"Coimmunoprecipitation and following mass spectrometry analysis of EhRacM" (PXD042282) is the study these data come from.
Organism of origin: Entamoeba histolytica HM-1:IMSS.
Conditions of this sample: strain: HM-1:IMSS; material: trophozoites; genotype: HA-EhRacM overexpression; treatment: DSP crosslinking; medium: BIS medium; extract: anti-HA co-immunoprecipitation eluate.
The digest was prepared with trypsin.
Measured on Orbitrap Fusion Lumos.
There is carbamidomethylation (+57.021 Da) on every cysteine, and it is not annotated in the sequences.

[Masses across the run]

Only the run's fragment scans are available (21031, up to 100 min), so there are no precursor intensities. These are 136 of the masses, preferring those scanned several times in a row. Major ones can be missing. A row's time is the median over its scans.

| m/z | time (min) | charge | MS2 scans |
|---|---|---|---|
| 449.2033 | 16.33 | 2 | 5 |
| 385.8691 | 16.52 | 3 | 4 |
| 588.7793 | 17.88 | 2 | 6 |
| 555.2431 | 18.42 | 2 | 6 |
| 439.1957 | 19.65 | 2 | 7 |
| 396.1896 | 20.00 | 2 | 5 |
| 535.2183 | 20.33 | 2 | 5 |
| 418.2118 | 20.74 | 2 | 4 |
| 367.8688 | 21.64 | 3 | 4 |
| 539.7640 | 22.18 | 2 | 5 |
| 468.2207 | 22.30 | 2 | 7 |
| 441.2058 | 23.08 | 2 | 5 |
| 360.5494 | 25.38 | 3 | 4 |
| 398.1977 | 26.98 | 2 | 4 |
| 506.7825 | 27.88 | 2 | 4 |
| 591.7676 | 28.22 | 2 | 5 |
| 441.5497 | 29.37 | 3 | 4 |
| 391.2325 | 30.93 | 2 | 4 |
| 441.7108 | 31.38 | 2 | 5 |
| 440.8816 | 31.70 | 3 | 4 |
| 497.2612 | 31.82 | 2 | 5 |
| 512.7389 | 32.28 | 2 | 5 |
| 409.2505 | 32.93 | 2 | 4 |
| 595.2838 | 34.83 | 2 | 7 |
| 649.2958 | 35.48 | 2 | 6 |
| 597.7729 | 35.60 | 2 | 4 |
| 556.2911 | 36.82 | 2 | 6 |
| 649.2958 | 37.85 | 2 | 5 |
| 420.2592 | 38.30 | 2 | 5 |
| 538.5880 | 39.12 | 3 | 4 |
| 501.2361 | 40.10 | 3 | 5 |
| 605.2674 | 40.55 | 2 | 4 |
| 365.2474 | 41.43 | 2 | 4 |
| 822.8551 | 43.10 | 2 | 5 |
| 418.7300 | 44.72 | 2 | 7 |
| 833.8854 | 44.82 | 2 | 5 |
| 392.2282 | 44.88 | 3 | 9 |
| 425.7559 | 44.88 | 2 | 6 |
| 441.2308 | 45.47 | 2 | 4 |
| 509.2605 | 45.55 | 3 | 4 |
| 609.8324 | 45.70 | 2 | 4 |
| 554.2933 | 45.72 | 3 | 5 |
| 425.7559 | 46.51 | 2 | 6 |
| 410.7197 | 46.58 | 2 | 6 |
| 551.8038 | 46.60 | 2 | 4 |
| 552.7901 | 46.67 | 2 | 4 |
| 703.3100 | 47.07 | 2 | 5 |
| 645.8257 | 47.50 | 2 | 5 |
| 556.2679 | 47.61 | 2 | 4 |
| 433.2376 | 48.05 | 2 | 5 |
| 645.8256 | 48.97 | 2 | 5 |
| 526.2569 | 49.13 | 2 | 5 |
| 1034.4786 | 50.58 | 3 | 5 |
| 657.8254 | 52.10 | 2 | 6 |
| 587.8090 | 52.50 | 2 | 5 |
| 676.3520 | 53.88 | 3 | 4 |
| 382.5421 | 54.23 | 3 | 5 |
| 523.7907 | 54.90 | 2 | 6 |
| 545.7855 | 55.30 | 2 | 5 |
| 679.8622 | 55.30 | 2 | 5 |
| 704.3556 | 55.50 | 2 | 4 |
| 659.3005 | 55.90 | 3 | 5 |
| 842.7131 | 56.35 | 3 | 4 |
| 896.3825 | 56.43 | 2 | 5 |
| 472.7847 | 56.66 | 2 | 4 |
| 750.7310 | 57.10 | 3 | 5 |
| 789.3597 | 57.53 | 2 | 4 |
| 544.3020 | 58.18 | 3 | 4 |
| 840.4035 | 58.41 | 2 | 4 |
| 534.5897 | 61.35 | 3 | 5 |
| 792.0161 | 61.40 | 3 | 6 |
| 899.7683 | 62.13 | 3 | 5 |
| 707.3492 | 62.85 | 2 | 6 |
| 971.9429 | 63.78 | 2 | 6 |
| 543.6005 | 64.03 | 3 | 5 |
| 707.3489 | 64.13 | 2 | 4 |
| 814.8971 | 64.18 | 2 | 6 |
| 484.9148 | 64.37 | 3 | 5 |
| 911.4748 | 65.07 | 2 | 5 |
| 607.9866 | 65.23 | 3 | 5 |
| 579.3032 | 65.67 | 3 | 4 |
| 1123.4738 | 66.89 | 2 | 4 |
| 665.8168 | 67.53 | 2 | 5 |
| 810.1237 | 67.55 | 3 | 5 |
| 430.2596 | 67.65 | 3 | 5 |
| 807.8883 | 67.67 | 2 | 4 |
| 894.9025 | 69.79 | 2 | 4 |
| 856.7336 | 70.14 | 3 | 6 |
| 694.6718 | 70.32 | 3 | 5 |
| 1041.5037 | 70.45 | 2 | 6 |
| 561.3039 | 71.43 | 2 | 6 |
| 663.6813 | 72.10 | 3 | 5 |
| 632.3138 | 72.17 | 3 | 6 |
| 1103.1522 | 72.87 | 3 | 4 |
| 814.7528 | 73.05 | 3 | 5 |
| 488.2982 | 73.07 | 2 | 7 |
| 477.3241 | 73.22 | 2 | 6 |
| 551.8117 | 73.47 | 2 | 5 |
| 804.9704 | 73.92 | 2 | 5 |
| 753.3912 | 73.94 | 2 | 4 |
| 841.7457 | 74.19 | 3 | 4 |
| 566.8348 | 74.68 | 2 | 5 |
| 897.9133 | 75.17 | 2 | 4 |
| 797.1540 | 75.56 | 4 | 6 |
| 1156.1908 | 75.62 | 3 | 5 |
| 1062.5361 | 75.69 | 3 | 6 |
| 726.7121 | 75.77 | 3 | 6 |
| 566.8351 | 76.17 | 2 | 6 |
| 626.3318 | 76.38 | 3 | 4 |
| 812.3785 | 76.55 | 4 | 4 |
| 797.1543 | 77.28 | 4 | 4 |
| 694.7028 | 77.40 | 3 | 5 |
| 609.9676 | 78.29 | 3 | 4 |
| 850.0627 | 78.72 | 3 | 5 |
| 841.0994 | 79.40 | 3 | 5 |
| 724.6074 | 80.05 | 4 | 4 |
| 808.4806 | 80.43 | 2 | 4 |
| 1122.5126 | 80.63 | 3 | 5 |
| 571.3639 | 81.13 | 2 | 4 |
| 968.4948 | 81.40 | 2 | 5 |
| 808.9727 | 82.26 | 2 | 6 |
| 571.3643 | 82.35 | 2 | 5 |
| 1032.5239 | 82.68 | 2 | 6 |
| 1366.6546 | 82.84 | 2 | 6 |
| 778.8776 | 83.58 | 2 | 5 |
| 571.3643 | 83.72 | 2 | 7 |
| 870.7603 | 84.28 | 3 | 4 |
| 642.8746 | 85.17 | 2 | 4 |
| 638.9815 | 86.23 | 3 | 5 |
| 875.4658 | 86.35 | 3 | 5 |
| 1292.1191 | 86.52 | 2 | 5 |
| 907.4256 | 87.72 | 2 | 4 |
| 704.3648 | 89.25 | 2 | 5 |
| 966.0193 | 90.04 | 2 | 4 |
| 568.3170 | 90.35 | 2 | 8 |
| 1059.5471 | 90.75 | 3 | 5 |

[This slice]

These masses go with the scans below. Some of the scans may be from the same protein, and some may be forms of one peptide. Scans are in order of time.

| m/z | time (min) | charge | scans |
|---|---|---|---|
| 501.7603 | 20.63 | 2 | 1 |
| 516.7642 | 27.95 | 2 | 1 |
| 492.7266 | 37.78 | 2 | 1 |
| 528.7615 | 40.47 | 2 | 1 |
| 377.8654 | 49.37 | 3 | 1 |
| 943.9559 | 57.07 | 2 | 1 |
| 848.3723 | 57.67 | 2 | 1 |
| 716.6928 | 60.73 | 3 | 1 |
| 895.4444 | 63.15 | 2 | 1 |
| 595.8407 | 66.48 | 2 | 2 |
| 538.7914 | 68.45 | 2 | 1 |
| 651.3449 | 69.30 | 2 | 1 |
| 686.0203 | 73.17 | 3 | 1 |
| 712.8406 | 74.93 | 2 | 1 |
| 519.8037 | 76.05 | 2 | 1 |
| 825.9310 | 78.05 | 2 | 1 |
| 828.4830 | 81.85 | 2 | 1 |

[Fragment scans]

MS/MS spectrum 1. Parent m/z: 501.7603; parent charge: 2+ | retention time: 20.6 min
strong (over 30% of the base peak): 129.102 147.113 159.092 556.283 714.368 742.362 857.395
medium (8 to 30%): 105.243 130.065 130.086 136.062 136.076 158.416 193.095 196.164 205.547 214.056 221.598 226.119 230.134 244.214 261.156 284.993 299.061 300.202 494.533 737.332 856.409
Hits:
- TRNPSWNK - 40%
- KGICPWNK - 15%
Different peptides fit this precursor.
Peak assignments, assuming the first: y1-H2O = 129.102; y1-NH3 = 130.086; y1 = 147.113; Imm-W = 159.092; y2 = 261.156; b5 = 556.283; a6 = 714.368; b6 = 742.362; b7 = 856.409

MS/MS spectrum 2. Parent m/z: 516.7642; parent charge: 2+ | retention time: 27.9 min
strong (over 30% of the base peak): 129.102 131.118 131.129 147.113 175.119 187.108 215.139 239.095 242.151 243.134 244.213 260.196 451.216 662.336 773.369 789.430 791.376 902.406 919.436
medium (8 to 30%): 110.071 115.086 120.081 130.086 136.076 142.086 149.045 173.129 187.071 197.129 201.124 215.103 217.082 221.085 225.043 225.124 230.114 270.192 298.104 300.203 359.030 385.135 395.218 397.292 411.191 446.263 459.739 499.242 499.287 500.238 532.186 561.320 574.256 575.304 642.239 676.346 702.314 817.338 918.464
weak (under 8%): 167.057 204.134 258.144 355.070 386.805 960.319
Hits:
- IQESEGEIK - 99%
Peak assignments: y1-H2O = 129.102; y1-NH3 = 130.086; y1 = 147.113; b2-NH3 = 225.124; b2 = 242.151; y2 = 260.196; y4 = 446.263; y8-H2O 2+ = 451.216; y5 = 575.304; y6 = 662.336; y7-H2O = 773.369; y7 = 791.376; y8-NH3 = 902.406; y8 = 919.436

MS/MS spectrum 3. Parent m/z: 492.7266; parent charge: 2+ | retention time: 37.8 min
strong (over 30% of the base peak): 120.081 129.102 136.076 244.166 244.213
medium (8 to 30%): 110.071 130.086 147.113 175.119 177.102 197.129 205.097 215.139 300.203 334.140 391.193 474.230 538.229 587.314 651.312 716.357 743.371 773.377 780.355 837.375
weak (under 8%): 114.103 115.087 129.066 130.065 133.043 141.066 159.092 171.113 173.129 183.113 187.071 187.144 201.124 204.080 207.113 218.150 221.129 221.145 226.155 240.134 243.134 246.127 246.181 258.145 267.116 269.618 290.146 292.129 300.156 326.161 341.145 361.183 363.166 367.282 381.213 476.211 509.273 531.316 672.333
Hits:
- FGELM[+15.9949]TDR - 99%
Peak assignments: Imm-F = 120.081; y1 = 175.119; a2 = 177.102; b2 = 205.097; y4 2+ = 269.618; y2 = 290.146; internal GEL = 300.156; y5 2+ = 326.161; b3 = 334.140; y3 = 391.193; y4-CH4SO = 474.230; y4 = 538.229; y5-CH4SO = 587.314; y5 = 651.312; y6-CH4SO = 716.357; y7-CH4SO = 773.377; y6 = 780.355; y7 = 837.375

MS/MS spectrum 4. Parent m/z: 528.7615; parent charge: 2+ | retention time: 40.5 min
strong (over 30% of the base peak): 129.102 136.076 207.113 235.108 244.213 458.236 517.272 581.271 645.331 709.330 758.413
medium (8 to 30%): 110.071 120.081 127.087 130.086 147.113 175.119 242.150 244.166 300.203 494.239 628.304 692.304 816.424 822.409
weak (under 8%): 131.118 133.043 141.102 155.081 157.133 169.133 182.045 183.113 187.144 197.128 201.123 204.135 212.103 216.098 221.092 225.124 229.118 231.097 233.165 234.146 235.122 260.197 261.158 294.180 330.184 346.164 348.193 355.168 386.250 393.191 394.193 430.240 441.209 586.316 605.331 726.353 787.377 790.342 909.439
Hits:
- SFLQSTAM[+15.9949]R - 99%
Peak assignments: Imm-F = 120.081; y1 = 175.119; a2 = 207.113; internal QS = 216.098; internal FL-CO = 233.165; b2 = 235.108; internal LQ = 242.150; internal FL = 261.158; b3-H2O = 330.184; y6-H2O 2+ = 346.164; b3 = 348.193; y6 2+ = 355.168; y3 = 393.191; y4-CH4SO = 430.240; b4-H2O = 458.236; y4 = 494.239; y5-CH4SO = 517.272; y5 = 581.271; y6-CH4SO = 645.331; y6-NH3 = 692.304; y6 = 709.330; y7-CH4SO = 758.413; y7 = 822.409

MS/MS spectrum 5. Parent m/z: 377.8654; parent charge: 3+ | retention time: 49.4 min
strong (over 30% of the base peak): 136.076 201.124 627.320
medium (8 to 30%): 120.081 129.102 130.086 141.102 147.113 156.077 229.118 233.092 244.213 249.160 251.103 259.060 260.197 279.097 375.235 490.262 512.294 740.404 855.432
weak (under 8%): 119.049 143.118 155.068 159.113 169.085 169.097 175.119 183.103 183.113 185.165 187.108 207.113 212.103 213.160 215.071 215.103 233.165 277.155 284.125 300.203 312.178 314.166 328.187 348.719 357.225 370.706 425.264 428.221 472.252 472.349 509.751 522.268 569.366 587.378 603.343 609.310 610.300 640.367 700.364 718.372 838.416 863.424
Hits:
- IYDIDSLRH - 99%
Peak assignments: Imm-Y = 136.076; y1 = 156.077; internal SL-H2O = 183.113; internal SL = 201.124; internal DI = 229.118; a2 = 249.160; internal YD-CO = 251.103; b2 = 277.155; internal YD = 279.097; y2 = 312.178; y5 2+ = 314.166; internal SLR = 357.225; y6 2+ = 370.706; y3 = 425.264; y7 2+ = 428.221; internal DSLR = 472.252; y8 2+ = 509.751; y4 = 512.294; y5-H2O = 609.310; y5-NH3 = 610.300; y5 = 627.320; y6 = 740.404; y7 = 855.432

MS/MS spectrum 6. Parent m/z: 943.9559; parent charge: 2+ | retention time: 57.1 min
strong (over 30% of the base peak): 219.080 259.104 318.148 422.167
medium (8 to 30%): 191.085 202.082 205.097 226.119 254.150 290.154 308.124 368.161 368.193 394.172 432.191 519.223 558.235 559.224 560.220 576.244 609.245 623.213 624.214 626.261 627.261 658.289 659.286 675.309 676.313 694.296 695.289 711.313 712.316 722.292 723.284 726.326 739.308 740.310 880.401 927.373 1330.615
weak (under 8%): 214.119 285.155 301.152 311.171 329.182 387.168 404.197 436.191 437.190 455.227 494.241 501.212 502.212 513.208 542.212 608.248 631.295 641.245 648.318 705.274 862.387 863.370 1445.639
Hits:
- IGGTIDPTIQESDYYSK - 90%
Peak assignments: b4-H2O = 311.171; b4 = 329.182; y8-H2O 2+ = 501.212; y5 = 675.309; y11 = 1330.615; y12 = 1445.639

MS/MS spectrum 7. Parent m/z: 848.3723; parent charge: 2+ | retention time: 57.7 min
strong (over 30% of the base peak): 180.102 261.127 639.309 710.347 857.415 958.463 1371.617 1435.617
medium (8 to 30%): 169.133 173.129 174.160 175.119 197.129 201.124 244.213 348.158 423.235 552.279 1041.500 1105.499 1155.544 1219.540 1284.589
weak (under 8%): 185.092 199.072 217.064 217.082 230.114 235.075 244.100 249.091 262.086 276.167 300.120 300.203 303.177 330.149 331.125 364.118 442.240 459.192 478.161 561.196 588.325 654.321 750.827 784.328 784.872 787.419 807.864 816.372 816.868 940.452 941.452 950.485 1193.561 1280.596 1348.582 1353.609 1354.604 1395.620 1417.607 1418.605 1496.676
Hits:
- IM[+15.9949]SENM[+15.9949]TFASEFTR - 99%
Peak assignments: y1 = 175.119; b2-CH4SO = 197.129; internal SE-H2O = 199.072; internal M[+15.9949]S-H2O = 217.064; internal SE = 217.082; internal M[+15.9949]S = 235.075; internal M[+15.9949]T = 249.091; b2 = 261.127; internal NM[+15.9949] = 262.086; y2 = 276.167; b3-H2O = 330.149; internal SEN = 331.125; b3 = 348.158; internal M[+15.9949]SE = 364.118; y3 = 423.235; b4-H2O = 459.192; internal M[+15.9949]SEN = 478.161; y4 = 552.279; y5 = 639.309; y6 = 710.347; precursor-CH4SO 2+ = 816.372; y7 = 857.415; y8-H2O = 940.452; y8 = 958.463; y9-CH4SO = 1041.500; y9 = 1105.499; y10-CH4SO = 1155.544; y10 = 1219.540; y11-CH4SO = 1284.589; y11 = 1348.582; y12-CH4SO = 1371.617; y12-H2O = 1417.607; y12-H2O M+1 = 1418.605; y12 = 1435.617

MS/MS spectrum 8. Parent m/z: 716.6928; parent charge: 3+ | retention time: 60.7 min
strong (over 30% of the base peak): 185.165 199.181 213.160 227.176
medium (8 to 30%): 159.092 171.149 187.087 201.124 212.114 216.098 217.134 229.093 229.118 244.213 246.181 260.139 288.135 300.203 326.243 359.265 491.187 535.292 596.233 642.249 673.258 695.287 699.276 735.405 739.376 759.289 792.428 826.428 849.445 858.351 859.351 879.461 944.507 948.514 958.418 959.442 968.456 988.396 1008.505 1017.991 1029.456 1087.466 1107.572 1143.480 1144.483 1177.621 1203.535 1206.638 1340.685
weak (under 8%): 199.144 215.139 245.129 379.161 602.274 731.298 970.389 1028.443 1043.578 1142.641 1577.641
Hits:
- IVEEAEHYTQVNNFDIVK - 99%
Peak assignments: a2 = 185.165; b2 = 213.160; y2 = 246.181; y3 = 359.265; internal NNFD = 491.187; y6 = 735.405; y12 2+ = 739.376; y7 = 849.445; y8 = 948.514; y16 2+ = 968.456; y17 2+ = 1017.991; y10 = 1177.621; y11 = 1340.685
Probably co-isolated: LIVVESGLSQM[+15.9949]IK/2 at m/z 716.91, with b2 = 227.176; b3 = 326.243; y4 = 535.292; y7 = 792.428; y8 = 879.461; y9 = 1008.505; y10 = 1107.572; y11 = 1206.638

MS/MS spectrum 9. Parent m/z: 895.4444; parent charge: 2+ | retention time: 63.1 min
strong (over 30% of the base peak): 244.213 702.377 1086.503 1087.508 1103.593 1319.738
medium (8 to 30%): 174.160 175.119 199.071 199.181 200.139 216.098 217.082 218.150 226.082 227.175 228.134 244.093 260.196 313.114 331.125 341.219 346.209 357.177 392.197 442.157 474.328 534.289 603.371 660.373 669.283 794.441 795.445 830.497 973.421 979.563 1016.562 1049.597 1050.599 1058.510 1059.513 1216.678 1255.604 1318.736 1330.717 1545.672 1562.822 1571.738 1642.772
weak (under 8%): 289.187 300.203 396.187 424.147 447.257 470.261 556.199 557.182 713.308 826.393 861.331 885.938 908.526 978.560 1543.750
Hits:
- ENSENISGENIETIIK - 99%
Peak assignments: a2 = 216.098; b2-H2O = 226.082; b2 = 244.093; y2 = 260.196; b3-H2O = 313.114; b3 = 331.125; internal ENI = 357.177; b4-H2O = 442.157; y4 = 474.328; b5-H2O = 556.199; b5-NH3 = 557.182; y5 = 603.371; b6-H2O = 669.283; y7 = 830.497; y9 = 1016.562; y10 = 1103.593; y11 = 1216.678; y12 = 1330.717

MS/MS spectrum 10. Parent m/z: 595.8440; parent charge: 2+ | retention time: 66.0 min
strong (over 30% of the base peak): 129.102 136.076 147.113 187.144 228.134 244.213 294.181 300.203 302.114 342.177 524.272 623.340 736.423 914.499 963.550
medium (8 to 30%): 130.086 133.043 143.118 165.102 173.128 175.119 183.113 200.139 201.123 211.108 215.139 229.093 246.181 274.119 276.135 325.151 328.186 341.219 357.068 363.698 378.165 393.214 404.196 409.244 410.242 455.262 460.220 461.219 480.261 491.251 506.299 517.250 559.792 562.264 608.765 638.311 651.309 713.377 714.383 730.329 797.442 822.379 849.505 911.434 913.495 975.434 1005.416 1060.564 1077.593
Hits:
- INNLIVDYVK - 99%
Peak assignments: y1-H2O = 129.102; y1-NH3 = 130.086; Imm-Y = 136.076; y1 = 147.113; a2 = 200.139; b2-NH3 = 211.108; b2 = 228.134; y2 = 246.181; b3-NH3 = 325.151; internal IVD = 328.186; internal NLI = 341.219; b3 = 342.177; internal VDY = 378.165; y3 = 409.244; b4 = 455.262; internal IVDY = 491.251; y4 = 524.272; y5 = 623.340; y6 = 736.423; y7 = 849.505; y8 = 963.550; y9-NH3 = 1060.564; y9 = 1077.593

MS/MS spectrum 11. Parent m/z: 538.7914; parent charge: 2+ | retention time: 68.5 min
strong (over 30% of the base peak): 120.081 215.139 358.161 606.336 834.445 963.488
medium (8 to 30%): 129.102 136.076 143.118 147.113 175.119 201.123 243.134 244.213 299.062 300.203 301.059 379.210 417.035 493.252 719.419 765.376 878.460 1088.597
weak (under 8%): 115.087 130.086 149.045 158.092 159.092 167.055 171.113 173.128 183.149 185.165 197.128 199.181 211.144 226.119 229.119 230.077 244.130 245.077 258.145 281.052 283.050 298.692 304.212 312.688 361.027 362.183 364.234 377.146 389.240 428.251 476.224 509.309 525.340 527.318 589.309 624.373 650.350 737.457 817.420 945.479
Hits:
- LEDILNGFR - 99%
Peak assignments: Imm-F = 120.081; y1-NH3 = 158.092; y1 = 175.119; internal DI-CO = 201.123; a2 = 215.139; internal DI = 229.119; b2 = 243.134; internal ED = 245.077; b3 = 358.161; y3-NH3 = 362.183; y3 = 379.210; y4-NH3 = 476.224; y4 = 493.252; y5-NH3 = 589.309; y5 = 606.336; y6 = 719.419; y7-NH3 = 817.420; y7 = 834.445; y8-H2O = 945.479; y8 = 963.488

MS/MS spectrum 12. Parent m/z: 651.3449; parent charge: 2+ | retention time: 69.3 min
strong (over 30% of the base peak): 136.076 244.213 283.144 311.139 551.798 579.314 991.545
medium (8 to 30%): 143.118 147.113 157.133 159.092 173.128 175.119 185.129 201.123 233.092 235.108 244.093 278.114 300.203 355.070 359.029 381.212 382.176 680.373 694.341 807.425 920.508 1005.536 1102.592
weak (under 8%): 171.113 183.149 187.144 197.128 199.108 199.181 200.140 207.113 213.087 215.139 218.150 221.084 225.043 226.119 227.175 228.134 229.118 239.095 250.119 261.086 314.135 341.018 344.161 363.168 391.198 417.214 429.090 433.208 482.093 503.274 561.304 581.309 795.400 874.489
Hits:
- FYALLDPTYAK - 99%
Peak assignments: Imm-Y = 136.076; y1 = 147.113; internal AL-CO = 157.133; internal PT-CO = 171.113; internal AL = 185.129; internal PT = 199.108; internal LL-CO = 199.181; y2-H2O = 200.140; y2-NH3 = 201.123; internal YA-CO = 207.113; internal DP = 213.087; y2 = 218.150; internal LL = 227.175; internal LD = 229.118; internal YA = 235.108; a2 = 283.144; b2 = 311.139; internal DPT = 314.135; y3 = 381.212; b3 = 382.176; internal PTYA = 433.208; y5-H2O = 561.304; y5 = 579.314; y6 = 694.341; y7 = 807.425; y8 = 920.508; y9 = 991.545
Probably co-isolated: YNLAAGDFPPIDVYKDR/3 at m/z 652.00, with y1 = 175.119; b2 = 278.114; b3 = 391.198; y5 = 680.373; y6 = 795.400; y8 = 1005.536; y9 = 1102.592

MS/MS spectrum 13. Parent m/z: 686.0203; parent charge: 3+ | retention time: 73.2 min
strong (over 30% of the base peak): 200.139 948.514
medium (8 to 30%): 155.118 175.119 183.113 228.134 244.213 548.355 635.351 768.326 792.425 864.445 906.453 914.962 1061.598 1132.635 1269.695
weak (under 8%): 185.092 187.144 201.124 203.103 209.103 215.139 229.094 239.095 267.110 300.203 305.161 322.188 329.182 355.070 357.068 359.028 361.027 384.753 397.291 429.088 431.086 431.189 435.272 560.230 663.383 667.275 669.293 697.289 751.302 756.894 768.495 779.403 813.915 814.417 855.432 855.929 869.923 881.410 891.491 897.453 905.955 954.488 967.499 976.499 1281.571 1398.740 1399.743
Hits:
- NITTNNEHALGVEDLLFR - 99%
Peak assignments: y1 = 175.119; internal TT-H2O = 185.092; internal IT-CO = 187.144; a2 = 200.139; internal TT = 203.103; internal HA = 209.103; internal IT = 215.139; b2 = 228.134; internal NN = 229.094; internal EH = 267.110; y2-NH3 = 305.161; y2 = 322.188; b3 = 329.182; internal TTNN = 431.189; y3 = 435.272; y4 = 548.355; y11 2+ = 635.351; y5 = 663.383; y13 2+ = 756.894; y6 = 792.425; y14 2+ = 813.915; y14 2+ M+1 = 814.417; y15-H2O 2+ = 855.432; y15-NH3 2+ = 855.929; y15 2+ = 864.445; y7 = 891.491; y16-H2O 2+ = 905.955; y16-NH3 2+ = 906.453; y16 2+ = 914.962; y8 = 948.514; y9 = 1061.598; y10 = 1132.635; y11 = 1269.695; y12 = 1398.740; y12 M+1 = 1399.743

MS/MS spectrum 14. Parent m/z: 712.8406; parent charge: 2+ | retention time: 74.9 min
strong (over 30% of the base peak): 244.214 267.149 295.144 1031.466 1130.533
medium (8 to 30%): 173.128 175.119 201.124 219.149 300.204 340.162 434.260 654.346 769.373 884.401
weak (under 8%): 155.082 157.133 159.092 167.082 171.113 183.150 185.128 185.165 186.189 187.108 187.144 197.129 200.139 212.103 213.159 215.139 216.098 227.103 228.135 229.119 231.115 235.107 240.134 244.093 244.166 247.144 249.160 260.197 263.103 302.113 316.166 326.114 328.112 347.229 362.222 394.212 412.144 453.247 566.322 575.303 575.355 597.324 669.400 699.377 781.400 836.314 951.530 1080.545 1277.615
Hits:
- FFVFDDGYSSLK - 99%
Peak assignments: internal SL-CO = 173.128; internal SL = 201.124; internal FV-CO = 219.149; internal FD-CO = 235.107; internal FV = 247.144; y2 = 260.197; internal FD = 263.103; a2 = 267.149; b2 = 295.144; y3 = 347.229; b3 = 394.212; y4 = 434.260; y5 = 597.324; y6 = 654.346; y7 = 769.373; y8 = 884.401; y9 = 1031.466; y10 = 1130.533; y11 = 1277.615

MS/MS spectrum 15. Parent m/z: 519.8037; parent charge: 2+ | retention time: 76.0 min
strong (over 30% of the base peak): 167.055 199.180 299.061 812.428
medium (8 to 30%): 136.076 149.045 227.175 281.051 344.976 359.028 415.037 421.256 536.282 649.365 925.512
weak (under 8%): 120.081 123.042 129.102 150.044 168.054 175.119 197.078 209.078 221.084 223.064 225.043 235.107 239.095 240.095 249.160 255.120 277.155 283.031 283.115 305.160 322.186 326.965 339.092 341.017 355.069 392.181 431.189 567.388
Hits:
- IIYLDVFR - 99%
Peak assignments: Imm-F = 120.081; Imm-Y = 136.076; y1 = 175.119; a2 = 199.180; b2 = 227.175; y2-NH3 = 305.160; y2 = 322.186; internal YLD = 392.181; y3 = 421.256; y4 = 536.282; y5 = 649.365; y6 = 812.428; y7 = 925.512

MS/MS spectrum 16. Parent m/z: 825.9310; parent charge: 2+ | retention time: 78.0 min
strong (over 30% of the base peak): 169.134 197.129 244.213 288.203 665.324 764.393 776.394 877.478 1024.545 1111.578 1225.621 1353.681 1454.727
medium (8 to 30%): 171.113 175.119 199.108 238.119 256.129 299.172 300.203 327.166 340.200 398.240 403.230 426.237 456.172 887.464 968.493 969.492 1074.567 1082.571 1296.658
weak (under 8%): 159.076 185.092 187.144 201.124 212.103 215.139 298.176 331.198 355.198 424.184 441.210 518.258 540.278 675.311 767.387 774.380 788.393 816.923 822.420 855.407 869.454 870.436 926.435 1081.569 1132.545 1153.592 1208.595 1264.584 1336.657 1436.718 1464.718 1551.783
Hits:
- VPTGANSFIVFDDLR - 99%
Peak assignments: internal TG = 159.076; a2 = 169.134; internal PT-CO = 171.113; y1 = 175.119; b2 = 197.129; internal PT = 199.108; internal PTG-H2O = 238.119; internal PTG = 256.129; y2 = 288.203; b3 = 298.176; internal PTGA = 327.166; b4 = 355.198; a5 = 398.240; y3 = 403.230; b5 = 426.237; internal PTGAN = 441.210; y4 = 518.258; b6 = 540.278; y5 = 665.324; y6 = 764.393; y14-H2O 2+ = 767.387; b8 = 774.380; y14 2+ = 776.394; precursor-H2O 2+ = 816.923; b9-H2O = 869.454; b9-NH3 = 870.436; y7 = 877.478; b9 = 887.464; y8 = 1024.545; y9 = 1111.578; y10-NH3 = 1208.595; y10 = 1225.621; y11 = 1296.658; y12-NH3 = 1336.657; y12 = 1353.681; y13-H2O = 1436.718; y13 = 1454.727; y14 = 1551.783

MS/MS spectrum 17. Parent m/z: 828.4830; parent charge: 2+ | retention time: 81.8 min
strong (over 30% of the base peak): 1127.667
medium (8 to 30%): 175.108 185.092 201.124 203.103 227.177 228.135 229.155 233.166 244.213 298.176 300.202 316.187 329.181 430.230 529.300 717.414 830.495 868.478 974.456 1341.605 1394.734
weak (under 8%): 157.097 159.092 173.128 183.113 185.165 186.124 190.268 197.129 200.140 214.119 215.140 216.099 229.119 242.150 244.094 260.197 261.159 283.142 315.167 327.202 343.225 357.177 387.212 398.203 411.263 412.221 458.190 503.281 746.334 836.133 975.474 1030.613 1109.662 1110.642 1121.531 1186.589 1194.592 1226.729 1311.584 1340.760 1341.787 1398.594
Hits:
- TTINVPSILTLNELK - 99%
Peak assignments: internal SI-CO = 173.128; a2 = 175.108; internal SI-H2O = 183.113; b2-H2O = 185.092; internal NV-CO = 186.124; internal VP = 197.129; internal IN-CO = 200.140; internal SI = 201.124; b2 = 203.103; internal NV = 214.119; internal TI = 215.140; internal NE-CO = 216.099; internal IL = 227.177; internal IN = 228.135; internal NE = 244.094; y2 = 260.197; b3-H2O = 298.176; b3 = 316.187; internal INV = 327.202; internal TIN = 329.181; internal LNE = 357.177; internal NVPS = 398.203; internal PSIL = 411.263; b4-H2O = 412.221; b4 = 430.230; y4 = 503.281; b5 = 529.300; y6 = 717.414; y7 = 830.495; y9 = 1030.613; y10-H2O = 1109.662; y10-NH3 = 1110.642; y10 = 1127.667; y11 = 1226.729

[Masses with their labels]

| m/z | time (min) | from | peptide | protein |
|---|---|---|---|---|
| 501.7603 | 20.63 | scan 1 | TRNPSWNK (only a guess) | C2 domain containing protein (C4LWM0), if the peptide is right |
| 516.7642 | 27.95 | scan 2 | IQESEGEIK | Uncharacterized protein (B1N425) |
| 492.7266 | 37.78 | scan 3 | FGELM[+15.9949]TDR | dolichyl-diphosphooligosaccharide--protein glycotransferase (C4LYN6) |
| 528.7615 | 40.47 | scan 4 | SFLQSTAM[+15.9949]R | dolichyl-diphosphooligosaccharide--protein glycotransferase (C4LYN6) |
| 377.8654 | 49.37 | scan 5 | IYDIDSLRH | dolichyl-diphosphooligosaccharide--protein glycotransferase (C4LYN6) |
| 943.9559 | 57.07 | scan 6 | IGGTIDPTIQESDYYSK | dolichyl-diphosphooligosaccharide--protein glycotransferase (C4LYN6) |
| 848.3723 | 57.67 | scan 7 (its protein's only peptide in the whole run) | IM[+15.9949]SENM[+15.9949]TFASEFTR | Serine/threonine-protein phosphatase (C4M3G5) (rests on one peptide) |
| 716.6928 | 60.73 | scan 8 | IVEEAEHYTQVNNFDIVK | TBC domain containing protein (C4LZ27) |
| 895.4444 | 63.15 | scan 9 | ENSENISGENIETIIK | Uncharacterized protein (B1N425) |
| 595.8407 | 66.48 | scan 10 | INNLIVDYVK | Uncharacterized protein (B1N425) |
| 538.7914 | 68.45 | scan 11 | LEDILNGFR | UBA domain-containing protein (C4M2M1) |
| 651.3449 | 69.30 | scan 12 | FYALLDPTYAK | dolichyl-diphosphooligosaccharide--protein glycotransferase (C4LYN6) |
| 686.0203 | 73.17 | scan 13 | NITTNNEHALGVEDLLFR | UBA domain-containing protein (C4M2M1) |
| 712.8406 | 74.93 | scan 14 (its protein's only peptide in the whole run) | FFVFDDGYSSLK | Rab GTPase activating protein, putative (C4M1A8) (rests on one peptide) |
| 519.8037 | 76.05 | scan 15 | IIYLDVFR | TBC domain containing protein (C4LZ27) |
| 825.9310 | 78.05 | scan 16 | VPTGANSFIVFDDLR | dolichyl-diphosphooligosaccharide--protein glycotransferase (C4LYN6) |
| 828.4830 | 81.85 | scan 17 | TTINVPSILTLNELK | UBA domain-containing protein (C4M2M1) |

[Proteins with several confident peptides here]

- Scans 2, 9 and 10: 3 peptides of Uncharacterized protein (EHI_199720, B1N425). These scans cover residues 41-56, 91-100 and 228-236 of its 416 residues.
- Scans 3, 4, 5, 6, 12 and 16: 6 peptides of dolichyl-diphosphooligosaccharide--protein glycotransferase (EHI_118880, C4LYN6). These scans cover residues 6-14, 325-335, 494-508, 604-620, 648-655 and 702-710 of its 710 residues.
- Scans 8 and 15: 2 peptides of TBC domain containing protein (EHI_009510, C4LZ27). These scans cover residues 71-78 and 256-273 of its 312 residues.
- Scans 11, 13 and 17: 3 peptides of UBA domain-containing protein (EHI_005860, C4M2M1). These scans cover residues 19-33, 191-208 and 216-224 of its 265 residues.